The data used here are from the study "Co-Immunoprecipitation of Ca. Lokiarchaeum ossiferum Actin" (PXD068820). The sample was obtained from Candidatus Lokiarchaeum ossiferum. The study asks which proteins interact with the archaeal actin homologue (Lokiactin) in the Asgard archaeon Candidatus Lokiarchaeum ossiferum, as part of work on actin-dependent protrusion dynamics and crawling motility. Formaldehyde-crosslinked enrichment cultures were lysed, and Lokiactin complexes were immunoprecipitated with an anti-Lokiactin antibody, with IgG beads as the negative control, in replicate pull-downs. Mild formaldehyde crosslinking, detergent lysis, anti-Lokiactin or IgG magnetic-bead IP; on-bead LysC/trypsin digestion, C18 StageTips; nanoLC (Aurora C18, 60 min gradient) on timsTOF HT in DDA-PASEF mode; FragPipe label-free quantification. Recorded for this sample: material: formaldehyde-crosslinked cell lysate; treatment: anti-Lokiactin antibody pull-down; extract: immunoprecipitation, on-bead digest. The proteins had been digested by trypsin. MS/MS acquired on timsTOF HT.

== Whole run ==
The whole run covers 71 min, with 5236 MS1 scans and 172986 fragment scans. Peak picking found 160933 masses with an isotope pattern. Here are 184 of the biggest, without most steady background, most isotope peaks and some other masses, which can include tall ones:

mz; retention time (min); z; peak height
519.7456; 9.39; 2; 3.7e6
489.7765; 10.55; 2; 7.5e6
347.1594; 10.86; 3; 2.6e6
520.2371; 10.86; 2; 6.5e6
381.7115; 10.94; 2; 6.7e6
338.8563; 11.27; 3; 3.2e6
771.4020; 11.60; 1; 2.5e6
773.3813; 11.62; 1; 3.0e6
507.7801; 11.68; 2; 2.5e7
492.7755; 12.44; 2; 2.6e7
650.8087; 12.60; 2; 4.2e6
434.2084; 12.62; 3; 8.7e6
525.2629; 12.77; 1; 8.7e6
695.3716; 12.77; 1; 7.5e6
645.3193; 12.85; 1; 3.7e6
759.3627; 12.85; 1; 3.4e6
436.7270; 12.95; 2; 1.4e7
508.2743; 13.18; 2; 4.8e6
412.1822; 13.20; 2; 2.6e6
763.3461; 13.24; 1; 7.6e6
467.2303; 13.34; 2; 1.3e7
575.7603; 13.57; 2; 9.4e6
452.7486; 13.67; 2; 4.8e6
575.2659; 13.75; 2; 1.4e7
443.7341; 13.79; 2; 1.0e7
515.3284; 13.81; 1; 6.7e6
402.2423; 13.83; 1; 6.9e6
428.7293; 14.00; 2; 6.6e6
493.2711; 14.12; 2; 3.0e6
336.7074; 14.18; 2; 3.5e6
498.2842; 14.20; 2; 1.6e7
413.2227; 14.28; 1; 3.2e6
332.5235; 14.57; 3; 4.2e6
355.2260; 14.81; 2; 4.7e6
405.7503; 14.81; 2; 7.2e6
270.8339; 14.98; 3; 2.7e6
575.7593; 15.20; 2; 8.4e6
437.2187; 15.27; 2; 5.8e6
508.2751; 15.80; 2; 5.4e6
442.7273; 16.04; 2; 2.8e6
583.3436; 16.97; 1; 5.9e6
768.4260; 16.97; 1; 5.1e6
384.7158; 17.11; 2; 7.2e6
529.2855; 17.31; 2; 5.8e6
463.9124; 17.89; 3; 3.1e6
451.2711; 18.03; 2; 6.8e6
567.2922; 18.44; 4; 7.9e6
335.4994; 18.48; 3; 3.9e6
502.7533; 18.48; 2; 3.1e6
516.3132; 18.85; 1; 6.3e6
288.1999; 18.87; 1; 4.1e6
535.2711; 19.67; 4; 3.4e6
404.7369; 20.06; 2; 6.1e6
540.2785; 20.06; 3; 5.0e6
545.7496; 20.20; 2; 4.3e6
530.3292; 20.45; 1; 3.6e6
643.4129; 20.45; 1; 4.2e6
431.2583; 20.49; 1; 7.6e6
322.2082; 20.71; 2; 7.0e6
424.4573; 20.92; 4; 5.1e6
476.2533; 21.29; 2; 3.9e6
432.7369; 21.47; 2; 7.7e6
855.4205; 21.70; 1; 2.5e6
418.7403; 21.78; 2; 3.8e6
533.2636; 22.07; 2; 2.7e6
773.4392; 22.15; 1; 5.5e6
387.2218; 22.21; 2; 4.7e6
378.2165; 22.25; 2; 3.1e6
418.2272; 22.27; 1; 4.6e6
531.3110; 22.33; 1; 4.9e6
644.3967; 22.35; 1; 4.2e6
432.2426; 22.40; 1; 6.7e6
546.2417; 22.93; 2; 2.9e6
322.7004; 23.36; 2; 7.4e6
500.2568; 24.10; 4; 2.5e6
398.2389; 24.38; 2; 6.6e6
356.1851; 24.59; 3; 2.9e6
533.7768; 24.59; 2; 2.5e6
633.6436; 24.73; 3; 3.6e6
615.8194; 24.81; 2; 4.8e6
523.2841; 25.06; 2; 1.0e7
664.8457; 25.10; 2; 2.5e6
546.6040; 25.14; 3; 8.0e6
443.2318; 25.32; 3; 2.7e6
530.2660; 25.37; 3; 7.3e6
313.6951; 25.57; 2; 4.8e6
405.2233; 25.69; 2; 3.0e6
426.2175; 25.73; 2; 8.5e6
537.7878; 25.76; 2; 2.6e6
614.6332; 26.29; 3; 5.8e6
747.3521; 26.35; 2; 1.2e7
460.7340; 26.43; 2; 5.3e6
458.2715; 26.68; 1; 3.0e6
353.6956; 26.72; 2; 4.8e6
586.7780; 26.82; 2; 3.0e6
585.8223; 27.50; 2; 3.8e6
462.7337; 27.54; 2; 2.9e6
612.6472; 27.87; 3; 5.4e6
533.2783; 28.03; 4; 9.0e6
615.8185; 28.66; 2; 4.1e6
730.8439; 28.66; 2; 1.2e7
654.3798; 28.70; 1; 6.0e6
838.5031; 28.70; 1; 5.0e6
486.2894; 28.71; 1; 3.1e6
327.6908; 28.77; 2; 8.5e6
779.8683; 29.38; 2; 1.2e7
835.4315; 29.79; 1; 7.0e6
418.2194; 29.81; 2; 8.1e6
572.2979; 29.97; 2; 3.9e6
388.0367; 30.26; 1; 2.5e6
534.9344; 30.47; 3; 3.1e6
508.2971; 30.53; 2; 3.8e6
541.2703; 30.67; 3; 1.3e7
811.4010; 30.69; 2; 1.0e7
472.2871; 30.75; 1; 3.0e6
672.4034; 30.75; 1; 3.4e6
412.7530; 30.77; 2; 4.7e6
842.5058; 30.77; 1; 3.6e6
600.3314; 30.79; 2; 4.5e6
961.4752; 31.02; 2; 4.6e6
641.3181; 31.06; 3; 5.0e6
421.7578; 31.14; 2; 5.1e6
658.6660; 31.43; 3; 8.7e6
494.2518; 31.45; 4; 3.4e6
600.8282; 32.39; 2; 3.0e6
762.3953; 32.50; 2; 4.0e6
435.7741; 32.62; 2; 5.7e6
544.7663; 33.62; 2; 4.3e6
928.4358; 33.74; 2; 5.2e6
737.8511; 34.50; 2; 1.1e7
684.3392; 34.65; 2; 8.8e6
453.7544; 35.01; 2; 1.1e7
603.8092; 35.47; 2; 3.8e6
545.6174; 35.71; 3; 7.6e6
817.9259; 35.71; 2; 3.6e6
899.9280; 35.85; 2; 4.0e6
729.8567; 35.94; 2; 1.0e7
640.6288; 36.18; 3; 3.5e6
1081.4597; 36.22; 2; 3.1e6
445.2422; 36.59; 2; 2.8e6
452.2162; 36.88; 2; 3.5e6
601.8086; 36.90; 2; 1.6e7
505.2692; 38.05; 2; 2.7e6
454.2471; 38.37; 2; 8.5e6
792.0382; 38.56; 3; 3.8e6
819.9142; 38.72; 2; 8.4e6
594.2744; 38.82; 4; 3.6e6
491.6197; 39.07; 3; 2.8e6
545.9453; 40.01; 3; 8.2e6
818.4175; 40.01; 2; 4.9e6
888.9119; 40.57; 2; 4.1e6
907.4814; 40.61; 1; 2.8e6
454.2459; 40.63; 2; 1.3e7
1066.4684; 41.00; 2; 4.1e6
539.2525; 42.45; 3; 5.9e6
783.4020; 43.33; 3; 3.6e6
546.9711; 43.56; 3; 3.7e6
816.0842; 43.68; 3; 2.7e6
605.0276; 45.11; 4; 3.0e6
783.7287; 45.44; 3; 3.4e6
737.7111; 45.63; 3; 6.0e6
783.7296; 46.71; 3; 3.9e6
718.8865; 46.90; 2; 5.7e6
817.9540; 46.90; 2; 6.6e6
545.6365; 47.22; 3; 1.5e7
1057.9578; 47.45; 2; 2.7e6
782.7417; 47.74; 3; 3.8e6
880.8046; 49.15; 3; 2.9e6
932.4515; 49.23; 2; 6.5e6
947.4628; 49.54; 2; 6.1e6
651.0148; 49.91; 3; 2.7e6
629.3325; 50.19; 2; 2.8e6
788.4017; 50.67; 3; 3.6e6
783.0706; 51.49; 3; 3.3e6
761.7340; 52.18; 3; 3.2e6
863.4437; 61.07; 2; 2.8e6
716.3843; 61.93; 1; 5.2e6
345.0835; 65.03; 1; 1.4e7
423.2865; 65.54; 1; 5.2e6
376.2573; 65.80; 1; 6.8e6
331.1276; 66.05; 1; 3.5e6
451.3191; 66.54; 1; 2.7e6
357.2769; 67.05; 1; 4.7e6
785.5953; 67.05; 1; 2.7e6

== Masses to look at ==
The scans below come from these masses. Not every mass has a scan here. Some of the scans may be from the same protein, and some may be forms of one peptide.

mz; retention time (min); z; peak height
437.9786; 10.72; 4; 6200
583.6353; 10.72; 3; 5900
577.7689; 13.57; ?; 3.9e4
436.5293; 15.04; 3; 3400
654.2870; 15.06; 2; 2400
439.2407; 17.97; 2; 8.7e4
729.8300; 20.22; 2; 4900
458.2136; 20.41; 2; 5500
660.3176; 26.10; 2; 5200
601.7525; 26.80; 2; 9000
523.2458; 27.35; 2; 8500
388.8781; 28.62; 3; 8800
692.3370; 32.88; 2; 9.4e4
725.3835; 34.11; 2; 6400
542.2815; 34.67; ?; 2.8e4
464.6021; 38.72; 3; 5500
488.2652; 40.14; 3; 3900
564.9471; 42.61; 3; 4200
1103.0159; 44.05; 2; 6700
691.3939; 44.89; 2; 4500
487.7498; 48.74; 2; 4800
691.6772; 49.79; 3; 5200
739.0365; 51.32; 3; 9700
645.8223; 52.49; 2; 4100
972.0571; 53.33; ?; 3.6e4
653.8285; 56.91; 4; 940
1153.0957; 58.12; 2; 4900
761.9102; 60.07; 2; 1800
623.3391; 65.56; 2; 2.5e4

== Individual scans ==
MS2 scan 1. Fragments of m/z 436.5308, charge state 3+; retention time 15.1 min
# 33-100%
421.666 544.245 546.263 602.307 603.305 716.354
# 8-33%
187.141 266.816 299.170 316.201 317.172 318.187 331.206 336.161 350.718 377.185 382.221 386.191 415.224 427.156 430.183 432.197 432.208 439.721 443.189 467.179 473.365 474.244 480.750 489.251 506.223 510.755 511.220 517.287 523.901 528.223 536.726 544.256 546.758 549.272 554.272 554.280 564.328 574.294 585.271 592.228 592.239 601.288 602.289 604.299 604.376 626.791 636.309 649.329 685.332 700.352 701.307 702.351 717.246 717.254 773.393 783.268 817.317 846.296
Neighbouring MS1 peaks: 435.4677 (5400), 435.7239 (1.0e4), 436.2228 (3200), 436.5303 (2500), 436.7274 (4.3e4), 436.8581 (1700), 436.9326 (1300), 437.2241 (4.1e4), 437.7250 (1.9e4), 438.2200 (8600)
Top hit: GYRPQNC(+57.02)C(+57.02)PR (prob. 95%)
Marked peaks:
int(RPQ) 382.221
b7-NH3++ 430.183
y3 432.197
b4 474.244
y8++ 544.245
b5-NH3 585.271
y4 592.228
b5 602.307
b6 716.354
y6-NH3 817.317

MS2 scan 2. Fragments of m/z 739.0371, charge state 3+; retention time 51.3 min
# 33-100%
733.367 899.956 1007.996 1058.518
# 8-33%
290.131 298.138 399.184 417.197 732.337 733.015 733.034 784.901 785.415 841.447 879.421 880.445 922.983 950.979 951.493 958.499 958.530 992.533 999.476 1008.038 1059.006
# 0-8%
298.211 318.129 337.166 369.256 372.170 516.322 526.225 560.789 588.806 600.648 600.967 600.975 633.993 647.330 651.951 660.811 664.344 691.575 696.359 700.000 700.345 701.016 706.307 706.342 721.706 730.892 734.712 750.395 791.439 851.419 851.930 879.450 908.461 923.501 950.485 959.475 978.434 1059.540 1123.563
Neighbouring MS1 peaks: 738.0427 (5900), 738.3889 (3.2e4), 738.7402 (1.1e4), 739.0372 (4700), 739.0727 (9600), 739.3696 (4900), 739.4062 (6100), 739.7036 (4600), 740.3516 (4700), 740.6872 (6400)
Top hit: VTDTPGYDTHGLPIEVMIEK (prob. 90%)
Marked peaks:
b3-H2O 298.138
int(TDT) 318.129
b4-H2O 399.184
b4 417.197
y17+++ 633.993
prec-H2O+++ 733.034
prec-NH3+++ 733.367
y16++ 899.956
y17++ 950.485
y8 958.530
y18-NH3++ 999.476
y18++ 1007.996
y19++ 1058.518

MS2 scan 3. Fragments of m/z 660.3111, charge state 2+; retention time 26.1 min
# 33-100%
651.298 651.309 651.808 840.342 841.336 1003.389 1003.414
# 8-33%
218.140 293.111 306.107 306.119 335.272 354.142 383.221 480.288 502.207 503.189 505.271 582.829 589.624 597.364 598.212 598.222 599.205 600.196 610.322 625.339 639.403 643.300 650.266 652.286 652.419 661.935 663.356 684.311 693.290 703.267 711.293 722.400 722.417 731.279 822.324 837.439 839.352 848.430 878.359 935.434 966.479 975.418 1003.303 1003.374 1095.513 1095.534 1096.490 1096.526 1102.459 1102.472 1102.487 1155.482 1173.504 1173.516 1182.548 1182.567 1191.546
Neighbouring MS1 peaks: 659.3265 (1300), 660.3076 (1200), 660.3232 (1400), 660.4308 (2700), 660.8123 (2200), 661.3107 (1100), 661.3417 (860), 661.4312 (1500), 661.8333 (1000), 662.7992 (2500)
Top hit: HSEEDLEYVAK (prob. 99%)
Marked peaks:
int(EY) 293.111
b3 354.142
y4 480.288
b8++ 502.207
int(LEYV) 505.271
b5 598.212
prec-H2O++ 651.309
prec-NH3++ 651.808
b6-H2O 693.290
b6 711.293
y6 722.400
b7-H2O 822.324
y7 837.439
b7 840.342
y8 966.479
b8 1003.389
y9 1095.513
b9 1102.472
b10-H2O 1155.482
b10 1173.504
y10 1182.548

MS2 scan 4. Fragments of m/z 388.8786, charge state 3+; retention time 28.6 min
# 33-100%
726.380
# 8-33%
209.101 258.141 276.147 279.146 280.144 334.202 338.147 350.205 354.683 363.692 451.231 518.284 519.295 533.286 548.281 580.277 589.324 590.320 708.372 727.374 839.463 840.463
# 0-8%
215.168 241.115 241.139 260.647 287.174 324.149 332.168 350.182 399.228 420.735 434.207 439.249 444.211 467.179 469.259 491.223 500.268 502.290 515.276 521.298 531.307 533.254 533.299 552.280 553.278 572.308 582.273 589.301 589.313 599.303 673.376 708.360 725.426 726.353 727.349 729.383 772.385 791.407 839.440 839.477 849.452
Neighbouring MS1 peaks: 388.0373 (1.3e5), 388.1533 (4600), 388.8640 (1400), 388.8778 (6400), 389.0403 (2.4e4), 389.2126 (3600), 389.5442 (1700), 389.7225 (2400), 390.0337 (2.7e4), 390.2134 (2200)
Top hit: EVPIHAELEK (prob. 90%)
Marked peaks:
y2-H2O 258.141
int(HAE) 338.147
y6-H2O++ 354.683
y6++ 363.692
b4 439.249
int(IHAE) 451.231
y4-H2O 500.268
y4 518.284
int(PIHAE) 548.281
y5 589.324
y6-H2O 708.372
y6 726.380
y7 839.463

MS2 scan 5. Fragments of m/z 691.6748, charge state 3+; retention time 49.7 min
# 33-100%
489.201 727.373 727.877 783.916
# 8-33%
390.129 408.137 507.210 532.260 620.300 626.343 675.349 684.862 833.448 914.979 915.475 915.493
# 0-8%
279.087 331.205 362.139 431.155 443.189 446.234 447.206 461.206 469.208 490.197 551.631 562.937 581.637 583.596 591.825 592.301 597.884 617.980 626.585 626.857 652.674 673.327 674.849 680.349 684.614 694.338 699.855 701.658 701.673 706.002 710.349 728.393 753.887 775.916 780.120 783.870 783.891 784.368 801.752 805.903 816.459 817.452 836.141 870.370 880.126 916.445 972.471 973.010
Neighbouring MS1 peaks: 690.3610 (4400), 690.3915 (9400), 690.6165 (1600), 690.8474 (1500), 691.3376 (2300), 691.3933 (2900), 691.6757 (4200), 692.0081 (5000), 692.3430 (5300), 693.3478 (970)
Top hit: EDYVISDALNHGSIIDGVR (prob. 90%)
Marked peaks:
y3 331.205
b3-H2O 390.129
b3 408.137
y4 446.234
b4-H2O 489.201
b4 507.210
a5 592.301
b5 620.300
y12++ 626.343
y13-H2O++ 674.849
y13-NH3++ 675.349
y14++ 727.373
y14++ isotope 727.877
y15++ 783.916
y8 816.459
y16++ 833.448
y17++ 914.979
y17++ isotope 915.475

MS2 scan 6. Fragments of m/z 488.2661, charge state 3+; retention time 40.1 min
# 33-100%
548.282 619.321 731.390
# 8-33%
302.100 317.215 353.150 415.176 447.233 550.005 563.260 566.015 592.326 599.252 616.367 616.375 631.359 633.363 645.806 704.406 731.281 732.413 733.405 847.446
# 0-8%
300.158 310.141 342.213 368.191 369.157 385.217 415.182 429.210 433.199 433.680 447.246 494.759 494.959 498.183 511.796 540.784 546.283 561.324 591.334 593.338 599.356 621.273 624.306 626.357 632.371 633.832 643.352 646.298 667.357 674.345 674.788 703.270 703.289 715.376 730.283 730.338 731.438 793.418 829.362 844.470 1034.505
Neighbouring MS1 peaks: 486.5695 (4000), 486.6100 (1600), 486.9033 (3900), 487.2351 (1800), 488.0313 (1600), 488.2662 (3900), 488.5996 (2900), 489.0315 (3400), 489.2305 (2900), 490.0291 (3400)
Top hit: IRDYAIDEGILGK (prob. 99%)
Marked peaks:
int(DEG) 302.100
y3 317.215
b3-NH3 368.191
b3 385.217
int(IDEG) 415.182
b4 548.282
y6 616.367
b5 619.321
a6 704.406
b6-NH3 715.376
y7 731.390
b6 732.413
y8 844.470
b7 847.446

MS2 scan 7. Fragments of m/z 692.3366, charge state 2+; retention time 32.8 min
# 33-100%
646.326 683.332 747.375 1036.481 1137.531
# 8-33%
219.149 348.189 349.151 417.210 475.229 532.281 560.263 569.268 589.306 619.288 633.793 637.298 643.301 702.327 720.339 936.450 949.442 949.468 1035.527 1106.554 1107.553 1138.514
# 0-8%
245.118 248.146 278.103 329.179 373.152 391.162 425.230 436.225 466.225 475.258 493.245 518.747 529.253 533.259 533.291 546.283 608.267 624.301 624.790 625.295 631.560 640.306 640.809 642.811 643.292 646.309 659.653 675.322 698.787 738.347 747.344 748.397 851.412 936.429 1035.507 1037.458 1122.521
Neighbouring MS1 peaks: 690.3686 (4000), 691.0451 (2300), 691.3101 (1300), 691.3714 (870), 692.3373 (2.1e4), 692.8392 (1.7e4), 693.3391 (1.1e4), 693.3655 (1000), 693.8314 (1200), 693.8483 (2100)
Top hit: NYAVSQIDTMNK (prob. 90%)
Marked peaks:
b3 349.151
y4-H2O 475.229
y4 493.245
y5 608.267
prec-H2O++ 683.332
y8 936.450
y9 1035.507
y10 1106.554
y10 isotope 1107.553

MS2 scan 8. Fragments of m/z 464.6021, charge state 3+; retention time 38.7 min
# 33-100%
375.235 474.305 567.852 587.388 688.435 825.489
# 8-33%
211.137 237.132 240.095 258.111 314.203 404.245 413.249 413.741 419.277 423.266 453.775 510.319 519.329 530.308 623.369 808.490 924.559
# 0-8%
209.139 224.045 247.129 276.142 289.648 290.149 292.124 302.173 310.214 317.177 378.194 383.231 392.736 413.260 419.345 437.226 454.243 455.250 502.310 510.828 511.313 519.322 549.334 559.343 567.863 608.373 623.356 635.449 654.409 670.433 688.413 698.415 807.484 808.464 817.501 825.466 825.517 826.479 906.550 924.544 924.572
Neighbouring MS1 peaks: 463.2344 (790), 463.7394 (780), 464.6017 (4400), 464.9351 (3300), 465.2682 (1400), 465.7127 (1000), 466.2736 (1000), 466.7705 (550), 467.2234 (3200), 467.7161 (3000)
Top hit: EQPLVHTIVLSR (prob. 99%)
Marked peaks:
int(VH-CO) 209.139
int(VH) 237.132
b2-H2O 240.095
b2 258.111
int(PLV) 310.214
y3 375.235
y7-H2O++ 404.245
y7++ 413.249
y8-H2O++ 453.775
y4 474.305
y9-H2O++ 510.319
y9++ 519.329
y10-NH3++ 559.343
y10++ 567.852
y5 587.388
y11-NH3++ 623.369
y6-H2O 670.433
y6 688.435
y7-H2O 807.484
y7-NH3 808.464
y7 825.489
y8-H2O 906.550
y8 924.559

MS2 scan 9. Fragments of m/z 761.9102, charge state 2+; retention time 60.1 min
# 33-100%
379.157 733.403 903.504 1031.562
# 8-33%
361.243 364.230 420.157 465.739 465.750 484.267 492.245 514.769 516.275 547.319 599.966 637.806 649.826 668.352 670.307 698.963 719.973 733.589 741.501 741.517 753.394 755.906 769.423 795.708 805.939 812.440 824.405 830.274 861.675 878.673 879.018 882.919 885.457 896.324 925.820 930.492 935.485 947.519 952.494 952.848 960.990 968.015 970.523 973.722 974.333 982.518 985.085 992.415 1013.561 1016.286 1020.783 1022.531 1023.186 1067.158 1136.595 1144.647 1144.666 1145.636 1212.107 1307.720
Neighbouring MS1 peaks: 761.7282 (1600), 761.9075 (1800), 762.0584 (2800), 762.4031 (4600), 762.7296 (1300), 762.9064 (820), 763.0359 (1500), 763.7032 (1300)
Top hit: NTYIQGIWWTLK (prob. 99%)
Marked peaks:
y3 361.243
b3 379.157
b4 492.245
y8++ 516.275
y4 547.319
y5 733.403
prec-NH3++ 753.394
y7 903.504
y8-H2O 1013.561
y8 1031.562
y9 1144.647
y10 1307.720

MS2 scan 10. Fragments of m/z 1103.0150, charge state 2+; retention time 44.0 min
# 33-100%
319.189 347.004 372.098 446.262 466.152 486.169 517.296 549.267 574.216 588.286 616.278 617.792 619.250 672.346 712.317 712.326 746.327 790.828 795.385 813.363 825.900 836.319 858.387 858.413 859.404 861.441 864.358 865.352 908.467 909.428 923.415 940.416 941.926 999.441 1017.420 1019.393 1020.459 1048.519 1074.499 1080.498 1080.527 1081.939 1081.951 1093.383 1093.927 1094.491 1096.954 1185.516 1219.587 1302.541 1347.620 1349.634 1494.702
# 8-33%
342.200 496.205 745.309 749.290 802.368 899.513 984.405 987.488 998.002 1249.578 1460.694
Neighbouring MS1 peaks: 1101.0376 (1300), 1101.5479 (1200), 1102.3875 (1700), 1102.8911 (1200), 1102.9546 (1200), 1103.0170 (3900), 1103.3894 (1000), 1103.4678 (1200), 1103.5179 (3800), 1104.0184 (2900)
Top hit: C(+57.02)NDLIEIGAQAC(+57.02)TSPEEVAK (prob. 90%)
Marked peaks:
b3-H2O 372.098
y4 446.262
b4-NH3 486.169
b5 616.278
y6 672.346
b6 745.309
y15++ 795.385
b7 858.413
y17++ 908.467
y9 1020.459
prec-NH3++ 1094.491
y13 1347.620
y14 1460.694

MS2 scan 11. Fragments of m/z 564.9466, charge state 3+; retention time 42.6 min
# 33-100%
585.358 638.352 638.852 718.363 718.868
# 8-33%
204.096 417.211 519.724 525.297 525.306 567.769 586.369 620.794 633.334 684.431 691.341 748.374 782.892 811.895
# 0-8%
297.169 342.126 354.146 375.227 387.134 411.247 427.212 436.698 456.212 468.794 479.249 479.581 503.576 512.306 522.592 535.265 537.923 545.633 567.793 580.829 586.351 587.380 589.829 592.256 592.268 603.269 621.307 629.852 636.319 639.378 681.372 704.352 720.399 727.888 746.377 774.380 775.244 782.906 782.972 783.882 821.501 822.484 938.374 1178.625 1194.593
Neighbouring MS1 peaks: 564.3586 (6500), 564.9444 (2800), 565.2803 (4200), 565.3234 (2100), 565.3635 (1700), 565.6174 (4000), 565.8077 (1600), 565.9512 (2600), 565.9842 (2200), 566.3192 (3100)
Top hit: AGEC(+57.02)PEDLHVPIIDK (prob. 99%)
Marked peaks:
y3 375.227
int(EC(+57.02)P) 387.134
y7++ 411.247
y12+++ 479.249
y12+++ isotope 479.581
y9++ 525.306
y10-H2O++ 580.829
y5 585.358
y10++ 589.829
b11++ 603.269
y11++ 638.352
y11++ isotope 638.852
y6 684.431
int(PEDLHV) 691.341
y12++ 718.363
y12++ isotope 718.868
y13-NH3++ 774.380
y13++ 782.892
y7 821.501
y10 1178.625

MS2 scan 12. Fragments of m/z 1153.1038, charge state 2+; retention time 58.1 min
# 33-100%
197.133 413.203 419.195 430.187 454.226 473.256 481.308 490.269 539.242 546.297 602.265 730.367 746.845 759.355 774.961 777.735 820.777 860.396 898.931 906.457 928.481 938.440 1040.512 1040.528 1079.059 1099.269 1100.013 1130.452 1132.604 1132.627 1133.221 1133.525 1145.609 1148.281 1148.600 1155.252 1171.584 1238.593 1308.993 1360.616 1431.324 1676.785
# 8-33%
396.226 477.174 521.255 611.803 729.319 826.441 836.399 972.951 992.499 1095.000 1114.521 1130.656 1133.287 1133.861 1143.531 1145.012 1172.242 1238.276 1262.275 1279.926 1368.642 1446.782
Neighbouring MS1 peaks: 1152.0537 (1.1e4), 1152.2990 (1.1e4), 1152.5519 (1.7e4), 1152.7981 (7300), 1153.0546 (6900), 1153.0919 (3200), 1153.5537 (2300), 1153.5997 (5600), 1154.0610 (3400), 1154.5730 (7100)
Top hit: unidentified

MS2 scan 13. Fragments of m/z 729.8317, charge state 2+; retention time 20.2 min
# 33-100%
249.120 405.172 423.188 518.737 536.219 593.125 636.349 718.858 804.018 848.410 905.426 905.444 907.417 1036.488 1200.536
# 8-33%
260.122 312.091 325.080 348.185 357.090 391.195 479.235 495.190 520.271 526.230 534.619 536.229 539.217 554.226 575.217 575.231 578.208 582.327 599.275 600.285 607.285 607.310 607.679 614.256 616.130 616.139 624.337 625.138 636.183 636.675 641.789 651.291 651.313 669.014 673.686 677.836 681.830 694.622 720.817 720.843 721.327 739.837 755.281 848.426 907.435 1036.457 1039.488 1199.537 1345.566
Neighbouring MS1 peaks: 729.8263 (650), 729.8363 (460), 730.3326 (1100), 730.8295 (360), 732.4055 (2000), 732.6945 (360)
Top hit: SATYMGPSGSGQSTK (prob. 90%)
Marked peaks:
b3 260.122
b4-H2O 405.172
b4 423.188
y11++ 518.737
y5 520.271
a5 526.230
b5-H2O 536.219
b5 554.226
y6 607.310
y13-H2O++ 641.789
prec-H2O++ 720.817
prec-NH3++ 721.327
y9 848.410
y10 905.426
y11 1036.488
y12 1199.537

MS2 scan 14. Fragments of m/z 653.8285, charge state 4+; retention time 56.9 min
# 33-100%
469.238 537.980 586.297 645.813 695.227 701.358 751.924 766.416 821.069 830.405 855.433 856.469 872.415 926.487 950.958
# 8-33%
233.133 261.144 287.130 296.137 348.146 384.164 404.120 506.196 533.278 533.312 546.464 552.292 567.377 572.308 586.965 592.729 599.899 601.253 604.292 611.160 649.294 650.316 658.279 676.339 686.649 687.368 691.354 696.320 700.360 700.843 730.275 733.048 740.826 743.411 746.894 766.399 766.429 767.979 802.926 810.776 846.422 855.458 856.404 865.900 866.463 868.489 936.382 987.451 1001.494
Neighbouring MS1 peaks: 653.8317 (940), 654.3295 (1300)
Top hit: unknown

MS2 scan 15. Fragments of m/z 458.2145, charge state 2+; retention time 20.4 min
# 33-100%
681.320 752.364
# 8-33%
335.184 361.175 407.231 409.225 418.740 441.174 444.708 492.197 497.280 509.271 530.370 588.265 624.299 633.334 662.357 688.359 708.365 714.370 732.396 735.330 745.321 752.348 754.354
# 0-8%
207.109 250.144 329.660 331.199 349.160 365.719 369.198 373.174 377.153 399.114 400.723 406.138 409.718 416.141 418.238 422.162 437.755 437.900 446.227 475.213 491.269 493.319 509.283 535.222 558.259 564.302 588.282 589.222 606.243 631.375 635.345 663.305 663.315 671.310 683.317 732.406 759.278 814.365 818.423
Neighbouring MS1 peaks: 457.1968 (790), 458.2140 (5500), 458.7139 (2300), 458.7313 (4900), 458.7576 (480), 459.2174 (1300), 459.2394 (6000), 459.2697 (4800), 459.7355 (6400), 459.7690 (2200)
Top hit: YAGDTNFK (prob. 98%)
Marked peaks:
a2 207.109
y4-H2O 491.269
y4 509.271
y5 624.299
y6-H2O 663.305
y6 681.320
y7-NH3 735.330
y7 752.364

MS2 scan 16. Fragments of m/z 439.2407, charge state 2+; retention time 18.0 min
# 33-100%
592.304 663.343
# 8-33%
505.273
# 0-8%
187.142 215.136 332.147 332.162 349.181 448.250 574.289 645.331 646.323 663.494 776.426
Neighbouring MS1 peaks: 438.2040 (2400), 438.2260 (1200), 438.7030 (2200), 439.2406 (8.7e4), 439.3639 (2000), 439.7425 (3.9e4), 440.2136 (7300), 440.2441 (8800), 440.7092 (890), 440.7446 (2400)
Top hit: TLASGVSSR (prob. 99%)
Marked peaks:
a2 187.142
b2 215.136
y3-NH3 332.162
y3 349.181
y4 448.250
y5 505.273
y6-H2O 574.289
y6 592.304
y7-H2O 645.331
y7-NH3 646.323
y7 663.343
y8 776.426

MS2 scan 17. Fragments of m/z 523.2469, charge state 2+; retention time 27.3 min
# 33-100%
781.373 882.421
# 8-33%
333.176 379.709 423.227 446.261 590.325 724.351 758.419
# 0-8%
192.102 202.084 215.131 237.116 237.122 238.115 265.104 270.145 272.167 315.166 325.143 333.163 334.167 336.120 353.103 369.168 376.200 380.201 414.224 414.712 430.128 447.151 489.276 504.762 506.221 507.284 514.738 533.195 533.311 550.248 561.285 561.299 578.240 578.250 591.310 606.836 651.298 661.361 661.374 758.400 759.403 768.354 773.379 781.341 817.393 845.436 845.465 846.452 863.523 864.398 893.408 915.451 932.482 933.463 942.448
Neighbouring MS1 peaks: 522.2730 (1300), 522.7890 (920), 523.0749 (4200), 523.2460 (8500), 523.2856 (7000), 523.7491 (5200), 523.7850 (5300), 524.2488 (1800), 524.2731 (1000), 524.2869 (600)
Top hit: YTGYDLEGK (prob. 99%)
Marked peaks:
a2 237.122
y3-H2O 315.166
y3 333.176
int(GYD) 336.120
y4 446.261
y5 561.285
y6 724.351
y7 781.373
y8 882.421

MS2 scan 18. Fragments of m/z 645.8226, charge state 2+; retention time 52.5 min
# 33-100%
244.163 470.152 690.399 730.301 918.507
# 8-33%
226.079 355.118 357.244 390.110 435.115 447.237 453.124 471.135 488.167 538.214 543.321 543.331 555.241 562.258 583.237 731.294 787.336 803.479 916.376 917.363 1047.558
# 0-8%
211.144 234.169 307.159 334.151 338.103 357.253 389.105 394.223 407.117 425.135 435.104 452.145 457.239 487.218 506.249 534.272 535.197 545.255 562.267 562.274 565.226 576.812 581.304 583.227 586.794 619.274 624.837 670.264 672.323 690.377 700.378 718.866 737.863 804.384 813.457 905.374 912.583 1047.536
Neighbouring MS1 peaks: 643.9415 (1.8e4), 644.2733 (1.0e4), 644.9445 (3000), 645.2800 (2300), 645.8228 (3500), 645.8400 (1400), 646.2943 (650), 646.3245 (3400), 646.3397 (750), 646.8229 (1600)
Top hit: ENEDIFWIPK (prob. 99%)
Marked peaks:
int(IP) 211.144
b2-H2O 226.079
y2 244.163
b3-H2O 355.118
y3 357.253
b4-H2O 470.152
b4-NH3 471.135
b4 488.167
y4 543.331
int(DIFW) 562.267
y9++ 581.304
b5-H2O 583.237
y5 690.399
b6-H2O 730.301
b6-NH3 731.294
y6 803.479
b7-H2O 916.376
b7-NH3 917.363
y7 918.507
y8 1047.558

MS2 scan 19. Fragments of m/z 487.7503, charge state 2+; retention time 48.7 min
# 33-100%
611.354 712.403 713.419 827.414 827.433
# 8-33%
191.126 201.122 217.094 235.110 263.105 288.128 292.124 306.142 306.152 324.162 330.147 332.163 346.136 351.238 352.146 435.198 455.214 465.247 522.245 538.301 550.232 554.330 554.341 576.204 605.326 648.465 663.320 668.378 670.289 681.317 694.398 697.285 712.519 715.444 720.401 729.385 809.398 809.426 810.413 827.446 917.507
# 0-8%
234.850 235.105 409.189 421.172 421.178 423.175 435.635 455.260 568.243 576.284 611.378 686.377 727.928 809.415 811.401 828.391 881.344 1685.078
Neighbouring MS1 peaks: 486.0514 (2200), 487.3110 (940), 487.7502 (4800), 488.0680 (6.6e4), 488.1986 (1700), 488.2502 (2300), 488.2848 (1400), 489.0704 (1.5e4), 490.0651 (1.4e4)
Top hit: FDTGFFIK (prob. 99%)
Marked peaks:
a2 235.110
b2 263.105
b3-H2O 346.136
b4 421.172
int(GFFI) 465.247
b5-H2O 550.232
y4 554.330
b5 568.243
y5 611.354
y6-H2O 694.398
b6-H2O 697.285
y6 712.403
y7-H2O 809.415
y7-NH3 810.413
y7 827.433
b7 828.391

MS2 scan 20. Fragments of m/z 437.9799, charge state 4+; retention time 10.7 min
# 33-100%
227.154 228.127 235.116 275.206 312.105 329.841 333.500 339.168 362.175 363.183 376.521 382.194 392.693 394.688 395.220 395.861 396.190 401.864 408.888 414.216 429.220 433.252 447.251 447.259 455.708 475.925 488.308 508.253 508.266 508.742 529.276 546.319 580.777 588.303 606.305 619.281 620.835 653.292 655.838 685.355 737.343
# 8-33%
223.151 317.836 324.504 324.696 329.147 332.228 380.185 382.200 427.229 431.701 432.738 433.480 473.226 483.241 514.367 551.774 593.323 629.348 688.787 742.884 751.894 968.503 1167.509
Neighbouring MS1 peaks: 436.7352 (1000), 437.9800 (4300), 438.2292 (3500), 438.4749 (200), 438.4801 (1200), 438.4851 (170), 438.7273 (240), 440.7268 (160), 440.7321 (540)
Top hit: HLEEGSKPHSTVDGKK (prob. 99%)
Marked peaks:
a2 223.151
y2 275.206
y3 332.228
b9+++ 339.168
b3-H2O 362.175
b7-H2O++ 382.194
y11+++ 395.220
b11+++ 401.864
y8-H2O++ 427.229
prec-H2O++++ 433.480
y4 447.259
b13+++ 473.226
b9++ 508.253
y5 546.319
b10++ 551.774
y12++ 620.835
b6 653.292
y13++ 685.355
y9 968.503

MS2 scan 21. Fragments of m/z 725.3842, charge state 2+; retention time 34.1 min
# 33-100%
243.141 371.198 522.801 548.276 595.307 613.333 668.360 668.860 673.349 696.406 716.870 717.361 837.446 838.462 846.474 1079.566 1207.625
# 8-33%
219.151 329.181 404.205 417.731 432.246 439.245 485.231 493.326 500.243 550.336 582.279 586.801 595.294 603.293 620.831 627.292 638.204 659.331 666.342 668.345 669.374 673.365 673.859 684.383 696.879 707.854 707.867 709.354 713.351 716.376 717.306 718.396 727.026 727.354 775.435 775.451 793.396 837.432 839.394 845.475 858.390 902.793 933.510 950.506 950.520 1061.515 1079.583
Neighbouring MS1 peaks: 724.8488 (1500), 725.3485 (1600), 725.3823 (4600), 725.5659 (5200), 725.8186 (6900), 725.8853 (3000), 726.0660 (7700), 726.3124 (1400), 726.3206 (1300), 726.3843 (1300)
Top hit: NKQEILEYGLDK (prob. 99%)
Marked peaks:
b2 243.141
b3 371.198
y4 432.246
b4 500.243
y5 595.307
b5 613.333
y11++ 668.360
y11++ isotope 668.860
prec-H2O++ 716.376
prec-NH3++ 716.870
y7 837.432
b7-H2O 837.446
y8-NH3 933.510
y8 950.520
y9 1079.566
y10 1207.625

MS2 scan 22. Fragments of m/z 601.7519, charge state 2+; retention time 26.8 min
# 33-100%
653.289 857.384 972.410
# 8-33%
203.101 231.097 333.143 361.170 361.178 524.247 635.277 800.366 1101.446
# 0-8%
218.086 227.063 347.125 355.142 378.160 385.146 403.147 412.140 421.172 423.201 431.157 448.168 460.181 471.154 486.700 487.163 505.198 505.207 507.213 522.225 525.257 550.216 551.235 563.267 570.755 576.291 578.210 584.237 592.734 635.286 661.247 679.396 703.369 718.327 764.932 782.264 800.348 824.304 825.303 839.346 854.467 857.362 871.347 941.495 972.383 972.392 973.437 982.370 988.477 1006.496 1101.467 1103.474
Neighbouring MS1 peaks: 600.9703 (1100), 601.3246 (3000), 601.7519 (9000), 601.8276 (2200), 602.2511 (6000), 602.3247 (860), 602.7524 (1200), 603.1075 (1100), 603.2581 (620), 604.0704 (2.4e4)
Top hit: TEDGFEYGER (prob. 99%)
Marked peaks:
a2 203.101
b2 231.097
y3 361.178
b4 403.147
y8++ 486.700
y4-NH3 507.213
a5 522.225
y4 524.247
b5 550.216
y9++ 551.235
y5-H2O 635.277
y5 653.289
b6-H2O 661.247
y6 800.366
b7-H2O 824.304
y7 857.384
y8 972.410
y9 1101.446

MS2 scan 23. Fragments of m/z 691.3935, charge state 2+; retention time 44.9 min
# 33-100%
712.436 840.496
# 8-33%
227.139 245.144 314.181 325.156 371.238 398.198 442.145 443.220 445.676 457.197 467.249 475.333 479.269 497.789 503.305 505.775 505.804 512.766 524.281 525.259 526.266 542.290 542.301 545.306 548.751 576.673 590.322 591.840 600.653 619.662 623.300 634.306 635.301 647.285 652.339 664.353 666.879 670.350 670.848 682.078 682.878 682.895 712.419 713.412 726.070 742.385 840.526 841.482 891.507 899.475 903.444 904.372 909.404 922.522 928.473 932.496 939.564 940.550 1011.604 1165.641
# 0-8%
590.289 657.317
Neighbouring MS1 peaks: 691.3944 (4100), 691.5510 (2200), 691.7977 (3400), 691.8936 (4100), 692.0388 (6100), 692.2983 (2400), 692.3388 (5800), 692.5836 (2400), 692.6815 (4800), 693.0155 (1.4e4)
Top hit: SLGNAVQPIDVIR (prob. 90%)
Marked peaks:
b5 443.220
y9++ 505.804
b6-H2O 524.281
b6 542.290
b7-H2O 652.339
b7 670.350
prec-NH3++ 682.878
y6 712.436
y7 840.496
y8 939.564

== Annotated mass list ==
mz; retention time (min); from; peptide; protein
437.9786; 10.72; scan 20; HLEEGSKPHSTVDGKK; 2-amino-3-ketobutyrate coenzyme A ligase (A0ABY6HKG1)
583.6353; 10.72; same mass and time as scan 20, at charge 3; HLEEGSKPHSTVDGKK; 2-amino-3-ketobutyrate coenzyme A ligase (A0ABY6HKG1)
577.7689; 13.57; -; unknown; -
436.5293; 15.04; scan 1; GYRPQNC(+57.02)C(+57.02)PR; Isoleucine--tRNA ligase (A0ABY6HXU0)
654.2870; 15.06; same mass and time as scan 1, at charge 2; GYRPQNC(+57.02)C(+57.02)PR; Isoleucine--tRNA ligase (A0ABY6HXU0)
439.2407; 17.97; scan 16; TLASGVSSR; -
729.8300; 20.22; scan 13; SATYMGPSGSGQSTK; 2-hydroxy-3-oxopropionate reductase (A0ABY6HVN7)
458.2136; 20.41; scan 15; YAGDTNFK; Isoleucine--tRNA ligase (A0ABY6HXU0)
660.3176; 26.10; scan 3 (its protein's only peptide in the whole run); HSEEDLEYVAK; Glutamate-1-semialdehyde 2,1-aminomutase (A0ABY6HS24) (rests on one peptide)
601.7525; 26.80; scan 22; TEDGFEYGER; Isoleucine--tRNA ligase (A0ABY6HXU0)
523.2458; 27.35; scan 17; YTGYDLEGK; Isoleucine--tRNA ligase (A0ABY6HXU0)
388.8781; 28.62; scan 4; EVPIHAELEK; Isoleucine--tRNA ligase (A0ABY6HXU0)
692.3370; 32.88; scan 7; NYAVSQIDTMNK; Isoleucine--tRNA ligase (A0ABY6HXU0)
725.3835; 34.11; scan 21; NKQEILEYGLDK; Isoleucine--tRNA ligase (A0ABY6HXU0)
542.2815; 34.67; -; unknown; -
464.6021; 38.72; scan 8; EQPLVHTIVLSR; Isoleucine--tRNA ligase (A0ABY6HXU0)
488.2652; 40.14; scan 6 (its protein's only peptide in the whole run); IRDYAIDEGILGK; Uncharacterized protein (A0ABY6HU50) (rests on one peptide)
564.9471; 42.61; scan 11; AGEC(+57.02)PEDLHVPIIDK; Isoleucine--tRNA ligase (A0ABY6HXU0)
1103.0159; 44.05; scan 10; C(+57.02)NDLIEIGAQAC(+57.02)TSPEEVAK; 2-hydroxy-3-oxopropionate reductase (A0ABY6HVN7)
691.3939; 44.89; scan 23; SLGNAVQPIDVIR; Isoleucine--tRNA ligase (A0ABY6HXU0)
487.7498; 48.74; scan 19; FDTGFFIK; 2-hydroxy-3-oxopropionate reductase (A0ABY6HVN7)
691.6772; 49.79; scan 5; EDYVISDALNHGSIIDGVR; 2-amino-3-ketobutyrate coenzyme A ligase (A0ABY6HKG1)
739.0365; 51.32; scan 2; VTDTPGYDTHGLPIEVMIEK; Isoleucine--tRNA ligase (A0ABY6HXU0)
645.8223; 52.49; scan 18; ENEDIFWIPK; Isoleucine--tRNA ligase (A0ABY6HXU0)
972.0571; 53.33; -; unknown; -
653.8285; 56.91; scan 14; unknown; -
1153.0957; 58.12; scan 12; unknown; -
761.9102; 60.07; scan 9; NTYIQGIWWTLK; Isoleucine--tRNA ligase (A0ABY6HXU0)
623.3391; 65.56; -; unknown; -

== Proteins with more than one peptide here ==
- Scans 1, 2, 4, 7, 8, 9, 11, 15, 17, 18, 21, 22 and 23: 13 peptides of Isoleucine--tRNA ligase (NEF87_004628, A0ABY6HXU0). These scans cover residues 77-96, 102-113, 120-131, 152-163, 174-183, 272-290, 299-320, 435-452, 499-513 and 611-623 of its 1087 residues.
- Scans 5 and 20: 2 peptides of 2-amino-3-ketobutyrate coenzyme A ligase (NEF87_000165, A0ABY6HKG1). These scans cover residues 27-42 and 125-143 of its 395 residues.
- Scans 10, 13 and 19: 3 peptides of 2-hydroxy-3-oxopropionate reductase (NEF87_002909, A0ABY6HVN7). These scans cover residues 38-57, 158-172 and 229-236 of its 296 residues.